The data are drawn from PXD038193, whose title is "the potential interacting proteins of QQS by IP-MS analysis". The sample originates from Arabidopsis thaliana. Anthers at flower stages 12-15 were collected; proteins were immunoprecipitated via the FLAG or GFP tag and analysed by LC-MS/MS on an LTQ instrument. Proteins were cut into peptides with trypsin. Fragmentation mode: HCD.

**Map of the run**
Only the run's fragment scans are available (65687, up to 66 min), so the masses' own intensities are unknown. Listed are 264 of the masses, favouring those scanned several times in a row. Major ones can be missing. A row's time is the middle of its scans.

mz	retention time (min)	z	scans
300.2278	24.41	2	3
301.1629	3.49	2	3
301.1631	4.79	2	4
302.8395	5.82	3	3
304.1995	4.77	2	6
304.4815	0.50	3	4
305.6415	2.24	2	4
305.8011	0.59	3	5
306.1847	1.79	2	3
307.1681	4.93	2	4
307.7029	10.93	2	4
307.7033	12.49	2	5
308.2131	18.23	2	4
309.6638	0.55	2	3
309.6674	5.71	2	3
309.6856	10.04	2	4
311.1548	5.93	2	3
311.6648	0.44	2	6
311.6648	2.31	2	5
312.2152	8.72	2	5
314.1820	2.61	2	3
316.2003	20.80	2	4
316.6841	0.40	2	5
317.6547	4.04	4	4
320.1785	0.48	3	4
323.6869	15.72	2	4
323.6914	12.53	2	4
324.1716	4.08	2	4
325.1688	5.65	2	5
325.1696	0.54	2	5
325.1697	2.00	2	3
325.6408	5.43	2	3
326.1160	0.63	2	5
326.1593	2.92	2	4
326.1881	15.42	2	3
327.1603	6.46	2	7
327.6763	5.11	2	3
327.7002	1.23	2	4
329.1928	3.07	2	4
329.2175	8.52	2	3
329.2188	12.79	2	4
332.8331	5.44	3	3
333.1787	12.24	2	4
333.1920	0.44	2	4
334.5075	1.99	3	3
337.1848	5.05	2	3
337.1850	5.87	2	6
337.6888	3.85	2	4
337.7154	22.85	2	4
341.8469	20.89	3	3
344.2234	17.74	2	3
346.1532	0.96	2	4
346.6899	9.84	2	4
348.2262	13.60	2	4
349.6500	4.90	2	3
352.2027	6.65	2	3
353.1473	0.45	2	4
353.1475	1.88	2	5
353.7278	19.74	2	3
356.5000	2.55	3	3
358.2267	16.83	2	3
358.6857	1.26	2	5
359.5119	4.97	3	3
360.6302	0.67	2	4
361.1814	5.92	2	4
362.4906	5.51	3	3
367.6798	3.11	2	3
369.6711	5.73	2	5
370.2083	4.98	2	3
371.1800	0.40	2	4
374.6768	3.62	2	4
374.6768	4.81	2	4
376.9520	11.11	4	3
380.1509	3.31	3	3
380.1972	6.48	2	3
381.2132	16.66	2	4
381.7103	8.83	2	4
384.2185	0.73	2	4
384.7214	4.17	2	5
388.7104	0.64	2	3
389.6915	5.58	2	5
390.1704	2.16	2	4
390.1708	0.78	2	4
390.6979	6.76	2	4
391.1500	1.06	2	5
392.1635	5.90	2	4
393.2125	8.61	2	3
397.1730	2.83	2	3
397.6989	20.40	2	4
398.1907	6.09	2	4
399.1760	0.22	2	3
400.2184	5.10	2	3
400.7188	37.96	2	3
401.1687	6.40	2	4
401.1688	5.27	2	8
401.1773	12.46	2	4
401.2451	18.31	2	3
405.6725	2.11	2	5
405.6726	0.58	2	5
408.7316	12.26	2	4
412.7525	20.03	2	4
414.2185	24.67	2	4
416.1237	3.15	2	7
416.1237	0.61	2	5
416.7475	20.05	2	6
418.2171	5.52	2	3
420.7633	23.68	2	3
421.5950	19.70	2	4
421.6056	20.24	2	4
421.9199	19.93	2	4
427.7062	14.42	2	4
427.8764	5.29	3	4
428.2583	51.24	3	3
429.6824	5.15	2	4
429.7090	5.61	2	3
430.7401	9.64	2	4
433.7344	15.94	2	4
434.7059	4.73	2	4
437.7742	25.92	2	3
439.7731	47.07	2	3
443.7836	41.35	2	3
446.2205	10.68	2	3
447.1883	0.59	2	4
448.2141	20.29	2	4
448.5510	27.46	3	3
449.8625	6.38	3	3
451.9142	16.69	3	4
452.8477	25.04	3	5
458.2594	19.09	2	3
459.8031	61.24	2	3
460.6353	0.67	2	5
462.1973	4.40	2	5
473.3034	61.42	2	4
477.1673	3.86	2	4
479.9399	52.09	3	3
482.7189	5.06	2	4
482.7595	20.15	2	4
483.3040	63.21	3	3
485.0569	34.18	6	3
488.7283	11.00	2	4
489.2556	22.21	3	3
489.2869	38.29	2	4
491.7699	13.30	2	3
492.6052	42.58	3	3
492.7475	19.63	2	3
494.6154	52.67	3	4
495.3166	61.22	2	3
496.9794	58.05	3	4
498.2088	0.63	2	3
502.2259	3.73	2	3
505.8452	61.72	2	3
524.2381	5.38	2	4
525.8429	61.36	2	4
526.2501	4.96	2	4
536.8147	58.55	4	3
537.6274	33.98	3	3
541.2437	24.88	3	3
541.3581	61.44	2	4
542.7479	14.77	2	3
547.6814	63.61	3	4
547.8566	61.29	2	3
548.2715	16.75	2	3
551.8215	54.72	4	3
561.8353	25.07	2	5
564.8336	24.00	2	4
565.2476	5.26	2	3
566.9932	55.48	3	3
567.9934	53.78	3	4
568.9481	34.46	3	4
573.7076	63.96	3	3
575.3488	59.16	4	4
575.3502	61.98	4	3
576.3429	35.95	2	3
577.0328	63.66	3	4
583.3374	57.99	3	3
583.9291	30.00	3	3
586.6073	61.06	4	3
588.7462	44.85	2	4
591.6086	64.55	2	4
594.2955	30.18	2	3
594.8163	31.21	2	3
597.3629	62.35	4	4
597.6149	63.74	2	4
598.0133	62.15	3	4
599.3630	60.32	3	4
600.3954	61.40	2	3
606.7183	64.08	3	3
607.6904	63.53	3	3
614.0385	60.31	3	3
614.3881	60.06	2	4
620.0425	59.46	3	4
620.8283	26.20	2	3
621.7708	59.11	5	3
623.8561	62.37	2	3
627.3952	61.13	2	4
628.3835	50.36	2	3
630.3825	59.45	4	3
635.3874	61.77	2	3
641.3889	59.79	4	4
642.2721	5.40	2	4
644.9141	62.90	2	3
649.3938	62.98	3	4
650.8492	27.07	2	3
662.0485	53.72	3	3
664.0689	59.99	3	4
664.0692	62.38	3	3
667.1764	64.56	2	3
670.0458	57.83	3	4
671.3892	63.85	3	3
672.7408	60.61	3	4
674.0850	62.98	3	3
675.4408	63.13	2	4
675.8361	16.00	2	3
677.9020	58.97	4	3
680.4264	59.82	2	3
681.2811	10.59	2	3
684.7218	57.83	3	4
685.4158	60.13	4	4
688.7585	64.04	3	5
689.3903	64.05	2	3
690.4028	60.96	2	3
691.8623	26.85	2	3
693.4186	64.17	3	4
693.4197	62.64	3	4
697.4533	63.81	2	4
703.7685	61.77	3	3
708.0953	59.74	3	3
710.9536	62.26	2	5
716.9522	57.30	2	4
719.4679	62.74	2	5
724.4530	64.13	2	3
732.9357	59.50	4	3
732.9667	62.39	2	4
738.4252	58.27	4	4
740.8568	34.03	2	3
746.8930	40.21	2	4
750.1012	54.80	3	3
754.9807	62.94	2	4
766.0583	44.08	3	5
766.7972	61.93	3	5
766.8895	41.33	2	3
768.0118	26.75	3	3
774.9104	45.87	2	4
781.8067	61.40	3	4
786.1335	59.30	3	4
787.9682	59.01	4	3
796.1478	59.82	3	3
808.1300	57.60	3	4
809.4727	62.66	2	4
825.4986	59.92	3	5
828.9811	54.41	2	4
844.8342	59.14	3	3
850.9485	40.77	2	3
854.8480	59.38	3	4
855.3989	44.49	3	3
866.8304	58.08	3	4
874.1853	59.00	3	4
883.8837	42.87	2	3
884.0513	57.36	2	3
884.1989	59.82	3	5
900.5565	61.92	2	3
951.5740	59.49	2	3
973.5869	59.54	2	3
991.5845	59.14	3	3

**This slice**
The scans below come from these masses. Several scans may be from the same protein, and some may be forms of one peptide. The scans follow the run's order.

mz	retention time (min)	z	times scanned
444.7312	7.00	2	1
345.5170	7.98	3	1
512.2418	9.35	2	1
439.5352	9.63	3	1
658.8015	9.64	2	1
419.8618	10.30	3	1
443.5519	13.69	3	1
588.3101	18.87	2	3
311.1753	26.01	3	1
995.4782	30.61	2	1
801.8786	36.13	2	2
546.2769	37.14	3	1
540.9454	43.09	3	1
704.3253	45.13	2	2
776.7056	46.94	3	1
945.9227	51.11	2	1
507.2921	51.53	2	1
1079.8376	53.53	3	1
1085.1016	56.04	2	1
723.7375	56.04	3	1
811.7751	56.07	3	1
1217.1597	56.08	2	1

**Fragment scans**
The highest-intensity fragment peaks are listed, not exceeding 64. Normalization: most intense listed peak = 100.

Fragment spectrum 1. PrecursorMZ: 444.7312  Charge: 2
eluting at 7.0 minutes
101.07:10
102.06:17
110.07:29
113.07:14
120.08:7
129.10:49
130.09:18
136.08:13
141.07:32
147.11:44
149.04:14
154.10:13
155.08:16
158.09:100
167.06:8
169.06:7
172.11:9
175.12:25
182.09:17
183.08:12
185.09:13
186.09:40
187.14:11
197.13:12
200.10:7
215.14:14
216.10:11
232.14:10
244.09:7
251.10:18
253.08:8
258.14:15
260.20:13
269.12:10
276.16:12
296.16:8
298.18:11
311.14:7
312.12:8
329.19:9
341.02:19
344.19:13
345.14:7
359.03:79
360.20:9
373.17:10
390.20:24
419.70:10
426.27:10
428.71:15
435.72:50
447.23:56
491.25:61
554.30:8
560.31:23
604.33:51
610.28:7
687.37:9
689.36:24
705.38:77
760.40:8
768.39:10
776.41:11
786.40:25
Plausible peptides: {"QAEISQGR": "confident, 99%"}
Protein: Glycine dehydrogenase (decarboxylating) 1, mitochondrial (GLDP1, Q94B78) (or a close relative)
Labelled peaks: 101.07 a1, 102.06 imm(E), 158.09 y1-NH3, 172.11 a2, 175.12 y1, 182.09 b2-H2O, 183.08 b2-NH3, 200.10 b2, 232.14 y2, 311.14 b3-H2O, 312.12 b3-NH3, 360.20 y3, 435.72 precursor-H2O^2, 447.23 y4, 560.31 y5, 689.36 y6, 760.40 y7

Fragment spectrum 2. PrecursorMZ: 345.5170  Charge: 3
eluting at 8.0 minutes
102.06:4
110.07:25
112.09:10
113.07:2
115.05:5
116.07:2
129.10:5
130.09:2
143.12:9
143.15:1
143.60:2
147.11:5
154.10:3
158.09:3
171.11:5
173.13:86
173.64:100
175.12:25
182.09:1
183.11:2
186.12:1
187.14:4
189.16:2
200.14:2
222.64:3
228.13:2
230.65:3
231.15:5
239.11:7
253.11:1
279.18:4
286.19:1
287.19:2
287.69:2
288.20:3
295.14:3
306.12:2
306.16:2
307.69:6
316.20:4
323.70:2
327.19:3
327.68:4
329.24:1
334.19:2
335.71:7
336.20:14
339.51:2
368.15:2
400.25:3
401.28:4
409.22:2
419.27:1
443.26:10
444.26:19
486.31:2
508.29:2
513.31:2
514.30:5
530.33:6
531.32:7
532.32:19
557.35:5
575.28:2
Plausible peptides: {"HTEHELLR": "fairly confident, 90%"}
Protein: Glycine dehydrogenase (decarboxylating) 1, mitochondrial (GLDP1, Q94B78) (or a close relative)
Labelled peaks: 102.06 imm(E), 110.07 imm(H), 112.09 imm(R-NH3), 158.09 y1-NH3, 175.12 y1, 239.11 b2, 253.11 b4^2, 288.20 y2, 334.19 y5^2, 339.51 precursor-H2O^3, 368.15 b3, 401.28 y3, 530.33 y4

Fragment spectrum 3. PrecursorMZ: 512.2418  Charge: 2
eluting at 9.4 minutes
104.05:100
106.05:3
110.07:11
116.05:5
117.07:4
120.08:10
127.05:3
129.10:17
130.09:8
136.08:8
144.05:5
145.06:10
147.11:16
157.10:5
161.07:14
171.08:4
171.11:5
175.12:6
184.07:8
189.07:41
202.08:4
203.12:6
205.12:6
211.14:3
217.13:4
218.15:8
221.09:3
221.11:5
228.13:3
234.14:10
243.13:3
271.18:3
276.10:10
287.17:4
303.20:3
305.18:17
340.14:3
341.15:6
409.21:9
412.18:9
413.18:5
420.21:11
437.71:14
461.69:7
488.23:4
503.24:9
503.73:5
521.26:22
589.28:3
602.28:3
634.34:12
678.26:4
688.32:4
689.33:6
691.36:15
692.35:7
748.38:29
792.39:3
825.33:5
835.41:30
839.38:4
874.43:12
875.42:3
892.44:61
Plausible peptides: {"MGSGGLTDASK": "confident, 99%"}
Protein: Glycine dehydrogenase (decarboxylating) 1, mitochondrial (GLDP1, Q94B78) (or a close relative)
Labelled peaks: 104.05 imm(M), 117.07 GS-CO internal, 127.05 GS-H2O internal, 129.10 y1-H2O, 130.09 y1-NH3, 145.06 GS internal, 147.11 y1, 161.07 a2, 171.11 GL internal, 184.07 GSG-H2O internal, 189.07 b2, 202.08 GSG internal, 228.13 GGL internal, 234.14 y2, 276.10 b3, 287.17 y3-H2O, 305.18 y3, 409.21 y9-H2O^2, 420.21 y4, 437.71 y10-H2O^2, 521.26 y5, 634.34 y6, 691.36 y7, 748.38 y8, 835.41 y9, 874.43 y10-H2O, 892.44 y10

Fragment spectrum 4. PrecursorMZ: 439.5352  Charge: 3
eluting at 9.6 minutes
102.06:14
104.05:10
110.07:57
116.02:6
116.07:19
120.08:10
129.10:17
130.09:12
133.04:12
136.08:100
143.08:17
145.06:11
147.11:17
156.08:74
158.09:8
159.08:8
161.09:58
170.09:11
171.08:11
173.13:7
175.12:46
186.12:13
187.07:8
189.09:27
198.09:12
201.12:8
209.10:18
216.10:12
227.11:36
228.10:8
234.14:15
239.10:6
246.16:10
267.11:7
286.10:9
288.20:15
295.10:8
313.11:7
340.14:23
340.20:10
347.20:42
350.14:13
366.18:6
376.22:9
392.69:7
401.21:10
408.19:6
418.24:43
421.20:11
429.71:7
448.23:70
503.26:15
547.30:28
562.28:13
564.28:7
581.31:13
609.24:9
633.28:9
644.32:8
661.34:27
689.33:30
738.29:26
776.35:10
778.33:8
Plausible peptides: {"C(+57.02)SDAHAIADAASK": "fairly confident, 90%"}
Protein: Glycine dehydrogenase (decarboxylating) 1, mitochondrial (GLDP1, Q94B78)
Labelled peaks: 110.07 imm(H), 129.10 y1-H2O, 130.09 y1-NH3, 133.04 a1, 147.11 y1, 234.14 y2, 286.10 b5^2, 376.22 y4, 562.28 y6

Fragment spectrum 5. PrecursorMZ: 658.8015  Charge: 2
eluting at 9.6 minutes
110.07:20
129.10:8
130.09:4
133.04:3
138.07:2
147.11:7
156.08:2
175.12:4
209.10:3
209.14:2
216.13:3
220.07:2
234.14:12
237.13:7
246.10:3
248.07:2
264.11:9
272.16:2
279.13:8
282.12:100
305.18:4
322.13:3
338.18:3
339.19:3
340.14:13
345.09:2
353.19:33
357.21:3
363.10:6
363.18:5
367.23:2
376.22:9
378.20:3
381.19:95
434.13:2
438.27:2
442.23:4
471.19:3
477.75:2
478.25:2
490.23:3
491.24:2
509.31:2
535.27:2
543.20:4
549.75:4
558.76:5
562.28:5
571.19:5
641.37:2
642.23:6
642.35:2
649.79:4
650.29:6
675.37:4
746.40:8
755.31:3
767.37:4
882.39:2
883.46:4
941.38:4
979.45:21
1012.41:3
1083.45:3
Same neutral mass as scan 4, at another charge and at about the same time. The peaks in common include that scan's y1, y2, y4 and y6.
Plausible peptides: {"C(+57.02)SDAHAIADAASK": "confident, 99%"}
Protein: Glycine dehydrogenase (decarboxylating) 1, mitochondrial (GLDP1, Q94B78)
Labelled peaks: 110.07 imm(H), 129.10 y1-H2O, 130.09 y1-NH3, 133.04 a1, 147.11 y1, 216.13 y2-H2O, 220.07 a2, 234.14 y2, 248.07 b2, 305.18 y3, 345.09 b3-H2O, 363.10 b3, 376.22 y4, 434.13 b4, 442.23 y9^2, 471.19 b9^2, 477.75 y10^2, 491.24 y5, 535.27 y11^2, 543.20 a5, 562.28 y6, 571.19 b5, 642.23 b6, 649.79 precursor-H2O^2, 650.29 precursor-NH3^2, 675.37 y7, 746.40 y8, 755.31 b7, 883.46 y9, 941.38 b9, 1012.41 b10, 1083.45 b11

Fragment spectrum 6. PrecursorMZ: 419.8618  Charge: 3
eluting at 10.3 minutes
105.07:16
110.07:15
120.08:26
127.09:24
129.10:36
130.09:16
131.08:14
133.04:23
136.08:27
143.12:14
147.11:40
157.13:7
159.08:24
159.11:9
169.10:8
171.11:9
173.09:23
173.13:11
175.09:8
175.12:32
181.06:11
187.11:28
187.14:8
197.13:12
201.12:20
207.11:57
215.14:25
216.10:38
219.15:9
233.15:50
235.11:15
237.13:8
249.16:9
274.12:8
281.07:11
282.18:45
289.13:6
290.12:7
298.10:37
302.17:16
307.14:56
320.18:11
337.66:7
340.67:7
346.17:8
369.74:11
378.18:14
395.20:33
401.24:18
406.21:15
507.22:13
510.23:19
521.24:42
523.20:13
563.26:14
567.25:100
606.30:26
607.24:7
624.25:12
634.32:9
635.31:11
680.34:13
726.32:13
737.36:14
Plausible peptides: {"C(+57.02)HPQTIDVC(+57.02)K": "confident, 99%"}
Protein: Glycine dehydrogenase (decarboxylating) 1, mitochondrial (GLDP1, Q94B78) (or a close relative)
Labelled peaks: 110.07 imm(H), 129.10 y1-H2O, 130.09 y1-NH3, 133.04 a1, 147.11 y1, 289.13 y2-H2O, 290.12 y2-NH3, 298.10 b2, 307.14 y2, 406.21 y3, 521.24 y4, 523.20 b4, 624.25 b5, 634.32 y5

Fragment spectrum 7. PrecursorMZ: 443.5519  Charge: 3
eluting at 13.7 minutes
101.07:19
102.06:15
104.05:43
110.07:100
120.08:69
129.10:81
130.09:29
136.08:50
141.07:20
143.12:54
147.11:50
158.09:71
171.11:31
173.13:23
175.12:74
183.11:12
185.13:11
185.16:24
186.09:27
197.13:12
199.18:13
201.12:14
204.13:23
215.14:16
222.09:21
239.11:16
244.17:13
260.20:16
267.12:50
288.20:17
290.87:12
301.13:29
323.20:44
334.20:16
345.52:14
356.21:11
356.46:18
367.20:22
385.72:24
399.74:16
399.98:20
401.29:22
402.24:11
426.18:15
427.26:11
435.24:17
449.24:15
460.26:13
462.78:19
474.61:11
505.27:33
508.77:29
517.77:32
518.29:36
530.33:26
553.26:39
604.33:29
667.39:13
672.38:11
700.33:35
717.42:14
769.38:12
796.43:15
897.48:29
Relative to scan 2, this peptide measures about 294.10 Da heavier. The peaks in common include scan 2's y1, y2, y3, y4 and y5^2.
Plausible peptides: {"MYHTEHELLR": "confident, 99%"}
Protein: Glycine dehydrogenase (decarboxylating) 1, mitochondrial (GLDP1, Q94B78) (or a close relative)
Labelled peaks: 102.06 imm(E), 104.05 imm(M), 110.07 imm(H), 136.08 imm(Y), 158.09 y1-NH3, 175.12 y1, 267.12 b4^2, 288.20 y2, 334.20 y5^2, 345.52 y8^3, 401.29 y3, 449.24 y7^2, 508.77 y8-H2O^2, 517.77 y8^2, 530.33 y4, 667.39 y5, 796.43 y6, 897.48 y7

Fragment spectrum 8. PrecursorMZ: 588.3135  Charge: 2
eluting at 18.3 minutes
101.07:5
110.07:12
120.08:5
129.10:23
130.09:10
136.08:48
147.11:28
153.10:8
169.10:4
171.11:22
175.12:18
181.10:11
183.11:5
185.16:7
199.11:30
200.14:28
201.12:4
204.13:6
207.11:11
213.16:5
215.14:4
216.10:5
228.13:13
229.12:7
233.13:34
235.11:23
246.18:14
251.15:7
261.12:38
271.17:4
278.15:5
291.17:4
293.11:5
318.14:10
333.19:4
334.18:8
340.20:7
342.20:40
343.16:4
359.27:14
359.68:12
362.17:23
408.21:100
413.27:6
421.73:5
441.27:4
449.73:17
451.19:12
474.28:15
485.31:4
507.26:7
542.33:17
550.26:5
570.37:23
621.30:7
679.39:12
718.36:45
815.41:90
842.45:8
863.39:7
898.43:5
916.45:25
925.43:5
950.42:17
Plausible peptides: {"YAVYHGPAGLK": "confident, 99%"}
Protein: Glycine dehydrogenase (decarboxylating) 1, mitochondrial (GLDP1, Q94B78)
Labelled peaks: 110.07 imm(H), 129.10 y1-H2O, 130.09 y1-NH3, 136.08 imm(Y), 147.11 y1, 207.11 a2, 235.11 b2, 334.18 b3, 340.20 y7^2, 421.73 y8^2, 485.31 y5, 542.33 y6, 679.39 y7, 842.45 y8

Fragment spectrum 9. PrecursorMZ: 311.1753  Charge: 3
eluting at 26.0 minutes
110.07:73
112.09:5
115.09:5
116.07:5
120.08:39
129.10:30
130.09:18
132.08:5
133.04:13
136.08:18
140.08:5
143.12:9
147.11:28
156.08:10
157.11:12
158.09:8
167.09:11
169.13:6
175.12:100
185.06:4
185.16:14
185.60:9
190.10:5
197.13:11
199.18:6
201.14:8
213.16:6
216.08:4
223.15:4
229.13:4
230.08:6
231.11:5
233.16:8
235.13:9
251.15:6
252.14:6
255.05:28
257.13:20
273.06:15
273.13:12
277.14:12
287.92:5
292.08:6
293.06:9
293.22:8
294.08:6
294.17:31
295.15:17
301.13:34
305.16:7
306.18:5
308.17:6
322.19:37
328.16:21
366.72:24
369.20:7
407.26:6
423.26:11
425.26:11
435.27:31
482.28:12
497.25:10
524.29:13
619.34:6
Plausible peptides: {"HYPVLFR": "fairly confident, 90%"}
Protein: Glycine dehydrogenase (decarboxylating) 1, mitochondrial (GLDP1, Q94B78) (or a close relative)
Labelled peaks: 110.07 imm(H), 112.09 imm(R-NH3), 120.08 imm(F), 136.08 imm(Y), 157.11 y1-H2O, 158.09 y1-NH3, 169.13 PV-CO internal, 175.12 y1, 185.16 VL-CO internal, 197.13 PV internal, 213.16 VL internal, 273.13 a2, 301.13 b2, 305.16 y2-NH3, 322.19 y2, 435.27 y3, 497.25 b4

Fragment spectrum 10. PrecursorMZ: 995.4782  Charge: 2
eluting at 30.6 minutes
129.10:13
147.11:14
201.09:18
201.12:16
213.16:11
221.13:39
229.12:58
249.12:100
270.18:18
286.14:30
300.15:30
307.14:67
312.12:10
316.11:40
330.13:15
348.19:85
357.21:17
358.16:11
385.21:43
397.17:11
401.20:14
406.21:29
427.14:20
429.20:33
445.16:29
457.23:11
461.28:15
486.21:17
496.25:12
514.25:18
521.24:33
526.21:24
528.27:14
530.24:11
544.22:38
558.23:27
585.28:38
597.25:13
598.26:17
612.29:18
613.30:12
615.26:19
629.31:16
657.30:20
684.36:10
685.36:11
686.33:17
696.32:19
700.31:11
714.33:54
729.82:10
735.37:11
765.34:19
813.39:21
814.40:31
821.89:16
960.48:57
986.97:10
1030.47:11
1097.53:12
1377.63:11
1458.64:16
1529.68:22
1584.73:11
Compared with scan 6, this peptide measures about 732.38 Da heavier. Recurring here: that scan's y1, y2, y3 and y4. Shifted by that mass: scan 6's b2 to 1030.47 (b9 here).
Plausible peptides: {"TFVIASNC(+57.02)HPQTIDVC(+57.02)K": "confident, 99%"}
Protein: Glycine dehydrogenase (decarboxylating) 1, mitochondrial (GLDP1, Q94B78) (or a close relative)
Labelled peaks: 129.10 y1-H2O, 147.11 y1, 221.13 a2, 249.12 b2, 307.14 y2, 348.19 b3, 406.21 y3, 461.28 b4, 521.24 y4, 729.82 y12^2, 735.37 y6, 765.34 y13^2, 821.89 y14^2, 960.48 y8, 986.97 precursor-NH3^2, 1030.47 b9, 1097.53 y9, 1458.64 y12, 1529.68 y13, 1584.73 b14

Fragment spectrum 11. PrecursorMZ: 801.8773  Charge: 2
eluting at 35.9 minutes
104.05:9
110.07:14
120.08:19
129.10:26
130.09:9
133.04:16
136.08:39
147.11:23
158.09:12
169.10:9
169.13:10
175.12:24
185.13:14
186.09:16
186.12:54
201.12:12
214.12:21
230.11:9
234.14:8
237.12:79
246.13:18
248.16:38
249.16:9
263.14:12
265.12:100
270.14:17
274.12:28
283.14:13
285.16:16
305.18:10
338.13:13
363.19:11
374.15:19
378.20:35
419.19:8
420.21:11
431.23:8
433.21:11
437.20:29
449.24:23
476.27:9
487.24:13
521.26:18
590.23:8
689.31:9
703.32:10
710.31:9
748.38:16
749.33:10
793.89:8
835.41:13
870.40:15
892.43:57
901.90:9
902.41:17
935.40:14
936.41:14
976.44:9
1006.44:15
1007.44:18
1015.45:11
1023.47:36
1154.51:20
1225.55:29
Relative to scan 3, this peptide measures about 579.27 Da heavier. Recurring here: scan 3's y1, y2, y3, y4, y5, y8, y9 and y10.
Plausible peptides: {"TYIAMMGSGGLTDASK": "confident, 99%"}
Protein: Glycine dehydrogenase (decarboxylating) 1, mitochondrial (GLDP1, Q94B78) (or a close relative)
Labelled peaks: 104.05 imm(M), 129.10 y1-H2O, 130.09 y1-NH3, 136.08 imm(Y), 147.11 y1, 185.13 IA internal, 234.14 y2, 237.12 a2, 265.12 b2, 305.18 y3, 378.20 b3, 420.21 y4, 431.23 b4-H2O, 449.24 b4, 521.26 y5, 748.38 y8, 835.41 y9, 892.43 y10, 1006.44 y11-NH3, 1007.44 y11-NH3 isotope, 1023.47 y11, 1154.51 y12, 1225.55 y13

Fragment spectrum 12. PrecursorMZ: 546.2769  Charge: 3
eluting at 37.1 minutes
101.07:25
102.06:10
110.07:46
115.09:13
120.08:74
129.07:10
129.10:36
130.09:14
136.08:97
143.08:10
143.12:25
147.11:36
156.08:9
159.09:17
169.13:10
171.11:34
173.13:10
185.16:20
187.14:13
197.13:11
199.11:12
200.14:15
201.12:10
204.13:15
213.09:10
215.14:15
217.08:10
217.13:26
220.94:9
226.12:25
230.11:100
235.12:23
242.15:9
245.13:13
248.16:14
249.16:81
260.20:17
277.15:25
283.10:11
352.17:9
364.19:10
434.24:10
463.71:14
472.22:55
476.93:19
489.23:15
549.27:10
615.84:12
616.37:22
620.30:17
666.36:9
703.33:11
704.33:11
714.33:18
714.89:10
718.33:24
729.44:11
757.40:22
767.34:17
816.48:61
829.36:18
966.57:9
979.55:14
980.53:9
Plausible peptides: {"GAPHPPSLLM(+15.99)ADTWK": "confident, 99%"}
Protein: Glycine dehydrogenase (decarboxylating) 1, mitochondrial (GLDP1, Q94B78) (or a close relative)
Labelled peaks: 101.07 a2, 110.07 imm(H), 129.07 b2, 129.10 y1-H2O, 130.09 y1-NH3, 147.11 y1, 159.09 imm(W), 226.12 b3, 434.24 y3, 549.27 y4, 620.30 y5, 757.40 b8, 767.34 y6

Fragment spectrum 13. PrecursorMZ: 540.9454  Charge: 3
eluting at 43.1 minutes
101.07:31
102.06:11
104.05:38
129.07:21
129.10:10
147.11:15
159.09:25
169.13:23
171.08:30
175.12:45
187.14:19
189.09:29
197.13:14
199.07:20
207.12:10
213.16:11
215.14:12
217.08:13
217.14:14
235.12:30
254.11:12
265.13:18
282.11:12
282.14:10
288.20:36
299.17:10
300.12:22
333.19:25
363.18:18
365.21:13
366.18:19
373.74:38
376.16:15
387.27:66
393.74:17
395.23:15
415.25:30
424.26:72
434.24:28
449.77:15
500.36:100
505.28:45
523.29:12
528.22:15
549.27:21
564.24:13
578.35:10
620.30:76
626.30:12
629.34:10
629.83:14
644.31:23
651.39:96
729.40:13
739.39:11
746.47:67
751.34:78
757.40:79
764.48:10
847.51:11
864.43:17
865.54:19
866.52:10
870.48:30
Relative to scan 12, the neutral mass is about 15.99 Da lighter. Shared peaks include scan 12's b2, b8, y1, y3, y4 and y5. Moved by the same mass: that scan's y6 to 751.34.
Plausible peptides: {"GAPHPPSLLMADTWK": "confident, 99%"}
Protein: Glycine dehydrogenase (decarboxylating) 1, mitochondrial (GLDP1, Q94B78) (or a close relative)
Labelled peaks: 101.07 a2, 104.05 imm(M), 129.07 b2, 129.10 y1-H2O, 147.11 y1, 159.09 imm(W), 282.14 PPS internal, 333.19 y2, 363.18 b4, 395.23 PPSL internal, 434.24 y3, 549.27 y4, 620.30 y5, 626.30 b7-H2O, 629.34 PHPPSL internal, 629.83 y11^2, 644.31 b7, 729.40 a8, 739.39 b8-H2O, 751.34 y6, 757.40 b8, 864.43 y7, 870.48 b9

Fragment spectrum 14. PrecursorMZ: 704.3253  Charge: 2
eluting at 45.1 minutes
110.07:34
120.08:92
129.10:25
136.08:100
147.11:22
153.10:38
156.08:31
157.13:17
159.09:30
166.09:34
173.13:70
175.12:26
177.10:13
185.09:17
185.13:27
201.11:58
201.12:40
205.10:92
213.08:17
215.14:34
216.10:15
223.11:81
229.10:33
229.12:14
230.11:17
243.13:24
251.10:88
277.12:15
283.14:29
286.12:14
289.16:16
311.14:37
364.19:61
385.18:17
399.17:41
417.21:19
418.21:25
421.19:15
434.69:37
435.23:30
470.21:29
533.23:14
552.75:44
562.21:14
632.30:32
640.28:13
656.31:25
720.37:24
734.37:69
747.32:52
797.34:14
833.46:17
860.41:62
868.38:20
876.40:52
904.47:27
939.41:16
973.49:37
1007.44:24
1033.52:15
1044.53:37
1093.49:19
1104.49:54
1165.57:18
Plausible peptides: {"FGVPMGYGGPHAAF": "fairly confident, 85%"}
Protein: Glycine dehydrogenase (decarboxylating) 1, mitochondrial (GLDP1, Q94B78) (or a close relative)
Labelled peaks: 110.07 imm(H), 120.08 imm(F), 136.08 imm(Y), 166.09 y1, 177.10 a2, 205.10 b2, 286.12 PMG internal, 552.75 y11^2, 656.31 y7, 876.40 y9, 1007.44 y10, 1104.49 y11

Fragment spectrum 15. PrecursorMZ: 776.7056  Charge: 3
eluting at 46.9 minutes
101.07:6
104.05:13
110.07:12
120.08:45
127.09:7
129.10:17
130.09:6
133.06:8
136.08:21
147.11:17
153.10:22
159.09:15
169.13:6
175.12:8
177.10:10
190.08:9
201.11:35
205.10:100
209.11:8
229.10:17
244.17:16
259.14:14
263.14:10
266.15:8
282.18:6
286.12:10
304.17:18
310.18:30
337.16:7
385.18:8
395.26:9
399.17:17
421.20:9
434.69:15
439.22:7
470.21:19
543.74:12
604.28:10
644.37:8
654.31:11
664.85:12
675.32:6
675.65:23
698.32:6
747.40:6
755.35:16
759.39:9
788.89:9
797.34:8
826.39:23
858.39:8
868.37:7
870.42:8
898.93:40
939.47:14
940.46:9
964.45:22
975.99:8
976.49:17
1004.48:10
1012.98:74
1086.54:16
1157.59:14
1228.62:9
Against scan 14, the neutral mass is about 920.46 Da heavier. Recurring here: scan 14's b2. Moved by the same mass, divided by the ion's charge: that scan's y1 to 1086.54 (y9 here), y11^2 to 1012.98 (y19^2 here).
Plausible peptides: {"FGVPMGYGGPHAAFLATSQEYK": "confident, 99%"}
Protein: Glycine dehydrogenase (decarboxylating) 1, mitochondrial (GLDP1, Q94B78) (or a close relative)
Labelled peaks: 101.07 imm(Q), 104.05 imm(M), 110.07 imm(H), 120.08 imm(F), 129.10 y1-H2O, 130.09 y1-NH3, 136.08 imm(Y), 147.11 y1, 177.10 a2, 201.11 PM-CO internal, 205.10 b2, 209.11 HA internal, 229.10 PM internal, 286.12 PMG internal, 304.17 b3, 310.18 y2, 439.22 y3, 654.31 y5, 675.65 y19^3, 755.35 y6, 788.89 y15^2, 826.39 y7, 870.42 y16^2, 898.93 y17^2, 964.45 y18^2, 1012.98 y19^2, 1086.54 y9, 1157.59 y10, 1228.62 y11

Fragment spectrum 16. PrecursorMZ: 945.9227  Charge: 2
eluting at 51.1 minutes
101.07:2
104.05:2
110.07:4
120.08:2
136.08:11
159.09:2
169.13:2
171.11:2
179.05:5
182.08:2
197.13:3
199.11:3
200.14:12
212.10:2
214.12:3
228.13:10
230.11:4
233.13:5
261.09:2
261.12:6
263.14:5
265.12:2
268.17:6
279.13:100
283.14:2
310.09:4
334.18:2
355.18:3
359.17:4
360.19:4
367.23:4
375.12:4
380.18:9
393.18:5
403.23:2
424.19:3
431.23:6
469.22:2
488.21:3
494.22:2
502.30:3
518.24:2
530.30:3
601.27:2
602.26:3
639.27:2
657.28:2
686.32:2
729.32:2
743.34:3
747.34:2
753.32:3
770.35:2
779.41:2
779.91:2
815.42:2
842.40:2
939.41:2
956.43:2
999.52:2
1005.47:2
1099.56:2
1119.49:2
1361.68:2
Plausible peptides: {"NIMENPAWYTQYTPY": "confident, 99%"}
Protein: Glycine dehydrogenase (decarboxylating) 1, mitochondrial (GLDP1, Q94B78) (or a close relative)
Labelled peaks: 101.07 imm(Q), 104.05 imm(M), 136.08 imm(Y), 159.09 imm(W), 171.11 TP-CO internal, 182.08 y1, 199.11 TP internal, 200.14 a2, 212.10 NP internal, 228.13 b2, 230.11 TQ internal, 261.09 ME internal, 261.12 y2-H2O, 265.12 YT internal, 279.13 y2, 283.14 NPA internal, 355.18 PAW internal, 359.17 b3, 380.18 y3, 393.18 YTQ internal, 469.22 NPAW internal, 488.21 b4, 494.22 TQYT internal, 518.24 PAWY internal, 602.26 b5, 747.34 PAWYTQ internal, 753.32 b7-NH3, 770.35 b7, 939.41 b8-NH3, 956.43 b8, 1119.49 b9

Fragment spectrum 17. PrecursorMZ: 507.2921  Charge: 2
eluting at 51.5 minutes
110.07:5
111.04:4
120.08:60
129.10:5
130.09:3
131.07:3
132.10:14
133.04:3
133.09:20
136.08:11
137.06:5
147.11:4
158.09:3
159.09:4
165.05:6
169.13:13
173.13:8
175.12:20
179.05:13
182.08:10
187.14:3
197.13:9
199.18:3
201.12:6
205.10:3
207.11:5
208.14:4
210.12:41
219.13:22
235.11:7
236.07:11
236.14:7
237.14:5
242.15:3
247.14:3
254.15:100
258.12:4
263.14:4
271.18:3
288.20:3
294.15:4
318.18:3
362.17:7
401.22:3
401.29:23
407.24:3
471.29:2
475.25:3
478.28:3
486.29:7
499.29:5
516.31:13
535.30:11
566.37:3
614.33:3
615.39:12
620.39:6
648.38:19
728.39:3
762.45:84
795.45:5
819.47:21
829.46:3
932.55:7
Plausible peptides: {"VHGLAGIFSL": "confident, 99%"}
Protein: Glycine dehydrogenase (decarboxylating) 1, mitochondrial (GLDP1, Q94B78)
Labelled peaks: 110.07 imm(H), 120.08 imm(F), 132.10 y1, 201.12 y2-H2O, 219.13 y2, 237.14 b2, 242.15 GLA internal, 294.15 b3, 318.18 GIF internal, 407.24 b4, 478.28 b5, 535.30 b6, 620.39 a7, 648.38 b7, 795.45 b8

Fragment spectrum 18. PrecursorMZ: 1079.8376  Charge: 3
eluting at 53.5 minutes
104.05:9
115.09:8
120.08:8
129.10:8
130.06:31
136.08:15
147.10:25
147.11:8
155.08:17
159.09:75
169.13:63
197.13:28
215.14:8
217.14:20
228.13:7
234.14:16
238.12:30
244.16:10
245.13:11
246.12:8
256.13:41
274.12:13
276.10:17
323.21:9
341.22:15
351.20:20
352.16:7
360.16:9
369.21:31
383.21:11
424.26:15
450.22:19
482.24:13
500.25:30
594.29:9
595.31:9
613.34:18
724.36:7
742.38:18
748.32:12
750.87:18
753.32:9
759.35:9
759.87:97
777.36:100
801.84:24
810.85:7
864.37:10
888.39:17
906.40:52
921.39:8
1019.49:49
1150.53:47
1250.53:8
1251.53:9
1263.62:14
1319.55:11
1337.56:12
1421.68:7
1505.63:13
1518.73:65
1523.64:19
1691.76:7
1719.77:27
Plausible peptides: {"LMDYGFHGPTMSWPVPGTLMIEPTESESK": "confident, 99%"}
Protein: Glycine dehydrogenase (decarboxylating) 1, mitochondrial (GLDP1, Q94B78) (or a close relative)
Labelled peaks: 104.05 imm(M), 120.08 imm(F), 129.10 y1-H2O, 136.08 imm(Y), 147.11 y1, 155.08 GP internal, 159.09 imm(W), 169.13 PV-CO internal, 197.13 PV internal, 215.14 TL internal, 217.14 a2, 234.14 y2, 238.12 GPT-H2O internal, 245.13 b2, 246.12 SW-CO internal, 256.13 GPT internal, 274.12 SW internal, 351.20 PVPG internal, 360.16 b3, 369.21 PGTL internal, 383.21 WPV internal, 450.22 y4, 500.25 PGTLM internal, 613.34 PGTLMI internal, 750.87 y14-H2O^2, 753.32 b13-H2O^2, 759.35 y7-H2O, 759.87 y14^2, 777.36 y7, 801.84 b14-H2O^2, 810.85 b14^2, 864.37 b7, 888.39 y8-H2O, 906.40 y8, 921.39 b8, 1019.49 y9, 1150.53 y10, 1250.53 b11, 1251.53 b11 isotope, 1263.62 y11, 1319.55 b12-H2O, 1337.56 b12, 1421.68 y13, 1505.63 b13-H2O, 1518.73 y14, 1523.64 b13, 1691.76 a15, 1719.77 b15

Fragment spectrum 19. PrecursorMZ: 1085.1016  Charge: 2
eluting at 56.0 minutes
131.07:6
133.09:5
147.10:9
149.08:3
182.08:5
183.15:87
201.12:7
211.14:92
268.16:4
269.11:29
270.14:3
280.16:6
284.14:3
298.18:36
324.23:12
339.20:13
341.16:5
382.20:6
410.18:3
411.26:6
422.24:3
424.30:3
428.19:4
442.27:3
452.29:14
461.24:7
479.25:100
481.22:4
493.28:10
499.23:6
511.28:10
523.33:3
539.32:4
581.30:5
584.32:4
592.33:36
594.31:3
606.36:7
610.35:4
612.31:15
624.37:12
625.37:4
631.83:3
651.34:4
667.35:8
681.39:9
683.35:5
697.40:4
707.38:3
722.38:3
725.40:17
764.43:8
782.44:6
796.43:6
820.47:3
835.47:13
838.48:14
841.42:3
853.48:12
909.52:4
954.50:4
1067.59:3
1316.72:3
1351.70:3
Plausible peptides: {"TAPLGAISAAPWGSALILPISY": "confident, 99%"}
Protein: Glycine dehydrogenase (decarboxylating) 1, mitochondrial (GLDP1, Q94B78)
Labelled peaks: 182.08 y1, 268.16 PLG internal, 269.11 y2, 270.14 b3, 280.16 PIS-H2O internal, 298.18 PIS internal, 324.23 ILP internal, 339.20 APLG internal, 341.16 PWG internal, 382.20 y3, 411.26 LPIS internal, 422.24 b5-H2O, 428.19 PWGS internal, 452.29 PLGAI internal, 461.24 y4-H2O, 479.25 y4, 493.28 b6-H2O, 499.23 PWGSA internal, 511.28 b6, 539.32 PLGAIS internal, 592.33 y5, 606.36 b7-H2O, 612.31 PWGSAL internal, 624.37 b7, 764.43 b9-H2O, 782.44 b9, 835.47 b10-H2O, 853.48 b10, 1316.72 y12, 1351.70 b15

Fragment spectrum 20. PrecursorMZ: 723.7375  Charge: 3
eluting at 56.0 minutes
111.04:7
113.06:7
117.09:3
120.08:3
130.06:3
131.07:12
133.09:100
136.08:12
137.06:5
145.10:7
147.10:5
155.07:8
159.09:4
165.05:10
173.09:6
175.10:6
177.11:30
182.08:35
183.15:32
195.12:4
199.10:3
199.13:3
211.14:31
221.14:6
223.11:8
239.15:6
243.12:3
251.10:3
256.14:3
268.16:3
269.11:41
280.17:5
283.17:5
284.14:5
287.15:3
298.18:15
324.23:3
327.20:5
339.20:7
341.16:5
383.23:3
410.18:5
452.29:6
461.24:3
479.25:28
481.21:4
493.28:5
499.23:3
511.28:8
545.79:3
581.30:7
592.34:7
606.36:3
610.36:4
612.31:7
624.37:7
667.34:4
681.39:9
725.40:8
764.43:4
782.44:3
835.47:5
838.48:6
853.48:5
The same neutral mass as scan 19, at another charge and at about the same time. Shared peaks include scan 19's b6, b7, b9, b10, y1, y2, y4 and y5.
Plausible peptides: {"TAPLGAISAAPWGSALILPISY": "fairly confident, 90%"}
Protein: Glycine dehydrogenase (decarboxylating) 1, mitochondrial (GLDP1, Q94B78)
Labelled peaks: 136.08 imm(Y), 145.10 a2, 159.09 imm(W), 173.09 b2, 182.08 y1, 251.10 y2-H2O, 268.16 PLG internal, 269.11 y2, 280.17 PIS-H2O internal, 298.18 PIS internal, 324.23 ILP internal, 339.20 APLG internal, 341.16 PWG internal, 383.23 b4, 452.29 PLGAI internal, 461.24 y4-H2O, 479.25 y4, 493.28 b6-H2O, 499.23 PWGSA internal, 511.28 b6, 592.34 y5, 606.36 b7-H2O, 612.31 PWGSAL internal, 624.37 b7, 764.43 b9-H2O, 782.44 b9, 835.47 b10-H2O, 853.48 b10

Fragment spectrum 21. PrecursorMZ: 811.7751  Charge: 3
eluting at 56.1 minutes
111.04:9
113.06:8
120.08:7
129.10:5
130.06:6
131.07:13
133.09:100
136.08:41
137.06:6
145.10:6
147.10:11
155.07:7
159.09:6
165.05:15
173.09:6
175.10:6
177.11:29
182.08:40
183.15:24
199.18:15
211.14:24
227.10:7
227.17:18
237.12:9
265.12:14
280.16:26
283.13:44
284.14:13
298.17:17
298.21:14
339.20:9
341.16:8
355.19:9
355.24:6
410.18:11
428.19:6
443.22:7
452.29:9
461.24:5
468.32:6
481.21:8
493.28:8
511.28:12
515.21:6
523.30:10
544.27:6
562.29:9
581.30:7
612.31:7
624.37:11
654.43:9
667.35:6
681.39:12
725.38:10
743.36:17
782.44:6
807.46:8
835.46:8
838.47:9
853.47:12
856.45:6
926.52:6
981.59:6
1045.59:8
Compared with scan 20, the neutral mass is about 264.11 Da heavier. Recurring here: that scan's b2, b6, b7, b9, b10 and y1. Moved by the same mass: that scan's y4 to 743.36 (y6 here), y5 to 856.45 (y7 here).
Plausible peptides: {"TAPLGAISAAPWGSALILPISYTY": "fairly confident, 90%"}
Protein: Glycine dehydrogenase (decarboxylating) 1, mitochondrial (GLDP1, Q94B78)
Labelled peaks: 136.08 imm(Y), 145.10 a2, 159.09 imm(W), 173.09 b2, 182.08 y1, 265.12 y2-H2O, 280.16 PIS-H2O internal, 283.13 y2, 298.17 PIS internal, 298.21 ALI internal, 339.20 APLG internal, 341.16 PWG internal, 428.19 PWGS internal, 452.29 PLGAI internal, 461.24 PISY internal, 493.28 b6-H2O, 511.28 b6, 515.21 y4-H2O, 562.29 PISYT internal, 612.31 PWGSAL internal, 624.37 b7, 743.36 y6, 782.44 b9, 835.46 b10-H2O, 853.47 b10, 856.45 y7

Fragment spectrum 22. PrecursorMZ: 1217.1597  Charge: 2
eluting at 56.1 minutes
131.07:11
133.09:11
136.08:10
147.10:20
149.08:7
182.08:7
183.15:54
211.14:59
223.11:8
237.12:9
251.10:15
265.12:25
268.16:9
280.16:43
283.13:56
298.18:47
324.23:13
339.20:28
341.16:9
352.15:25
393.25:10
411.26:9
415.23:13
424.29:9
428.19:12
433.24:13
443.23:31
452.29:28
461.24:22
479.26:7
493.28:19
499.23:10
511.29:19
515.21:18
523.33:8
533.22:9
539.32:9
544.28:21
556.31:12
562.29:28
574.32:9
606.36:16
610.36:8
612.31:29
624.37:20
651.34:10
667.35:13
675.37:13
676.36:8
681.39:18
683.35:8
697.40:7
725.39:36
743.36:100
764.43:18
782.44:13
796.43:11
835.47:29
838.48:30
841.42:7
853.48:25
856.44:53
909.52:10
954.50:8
Same neutral mass as scan 21, in a different charge state and at about the same time. Recurring here: that scan's b6, b7, b9, b10, y1, y2, y6 and y7.
Plausible peptides: {"TAPLGAISAAPWGSALILPISYTY": "fairly confident, 90%"}
Protein: Glycine dehydrogenase (decarboxylating) 1, mitochondrial (GLDP1, Q94B78)
Labelled peaks: 136.08 imm(Y), 182.08 y1, 265.12 y2-H2O, 268.16 PLG internal, 280.16 PIS-H2O internal, 283.13 y2, 298.18 PIS internal, 324.23 ILP internal, 339.20 APLG internal, 341.16 PWG internal, 352.15 SYT internal, 411.26 LPIS internal, 428.19 PWGS internal, 452.29 PLGAI internal, 461.24 PISY internal, 493.28 b6-H2O, 499.23 PWGSA internal, 511.29 b6, 515.21 y4-H2O, 533.22 y4, 539.32 PLGAIS internal, 562.29 PISYT internal, 606.36 b7-H2O, 612.31 PWGSAL internal, 624.37 b7, 743.36 y6, 764.43 b9-H2O, 782.44 b9, 835.47 b10-H2O, 853.48 b10, 856.44 y7

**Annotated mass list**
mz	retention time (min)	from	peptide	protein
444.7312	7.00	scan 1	QAEISQGR	GLDP1 (or a close relative)
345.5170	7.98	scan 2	HTEHELLR	GLDP1 (or a close relative)
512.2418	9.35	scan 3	MGSGGLTDASK	GLDP1 (or a close relative)
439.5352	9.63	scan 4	C(+57.02)SDAHAIADAASK	GLDP1
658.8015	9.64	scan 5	C(+57.02)SDAHAIADAASK	GLDP1
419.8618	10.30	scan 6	C(+57.02)HPQTIDVC(+57.02)K	GLDP1 (or a close relative)
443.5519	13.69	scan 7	MYHTEHELLR	GLDP1 (or a close relative)
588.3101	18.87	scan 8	YAVYHGPAGLK	GLDP1
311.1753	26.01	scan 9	HYPVLFR	GLDP1 (or a close relative)
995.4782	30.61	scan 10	TFVIASNC(+57.02)HPQTIDVC(+57.02)K	GLDP1 (or a close relative)
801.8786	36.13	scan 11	TYIAMMGSGGLTDASK	GLDP1 (or a close relative)
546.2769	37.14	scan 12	GAPHPPSLLM(+15.99)ADTWK	GLDP1 (or a close relative)
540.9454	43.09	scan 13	GAPHPPSLLMADTWK	GLDP1 (or a close relative)
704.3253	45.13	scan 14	FGVPMGYGGPHAAF	GLDP1 (or a close relative)
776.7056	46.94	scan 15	FGVPMGYGGPHAAFLATSQEYK	GLDP1 (or a close relative)
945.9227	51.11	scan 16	NIMENPAWYTQYTPY	GLDP1 (or a close relative)
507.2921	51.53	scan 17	VHGLAGIFSL	GLDP1
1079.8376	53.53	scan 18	LMDYGFHGPTMSWPVPGTLMIEPTESESK	GLDP1 (or a close relative)
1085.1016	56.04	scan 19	TAPLGAISAAPWGSALILPISY	GLDP1
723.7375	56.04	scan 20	TAPLGAISAAPWGSALILPISY	GLDP1
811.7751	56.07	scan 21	TAPLGAISAAPWGSALILPISYTY	GLDP1
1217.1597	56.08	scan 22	TAPLGAISAAPWGSALILPISYTY	GLDP1

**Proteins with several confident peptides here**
- Scans 1, 2, 3, 4, 5, 6, 7, 8, 9, 10, 11, 12, 13, 14, 15, 16, 17, 18, 19, 20, 21 and 22: 18 peptides of Glycine dehydrogenase (decarboxylating) 1, mitochondrial (GLDP1, Q94B78). These scans cover residues 168-190, 238-254, 340-361, 415-425, 431-440, 463-475, 547-556, 817-854, 870-876, 908-936 and 970-984 of its 1037 residues. 13 of the peptides could also come from a close relative.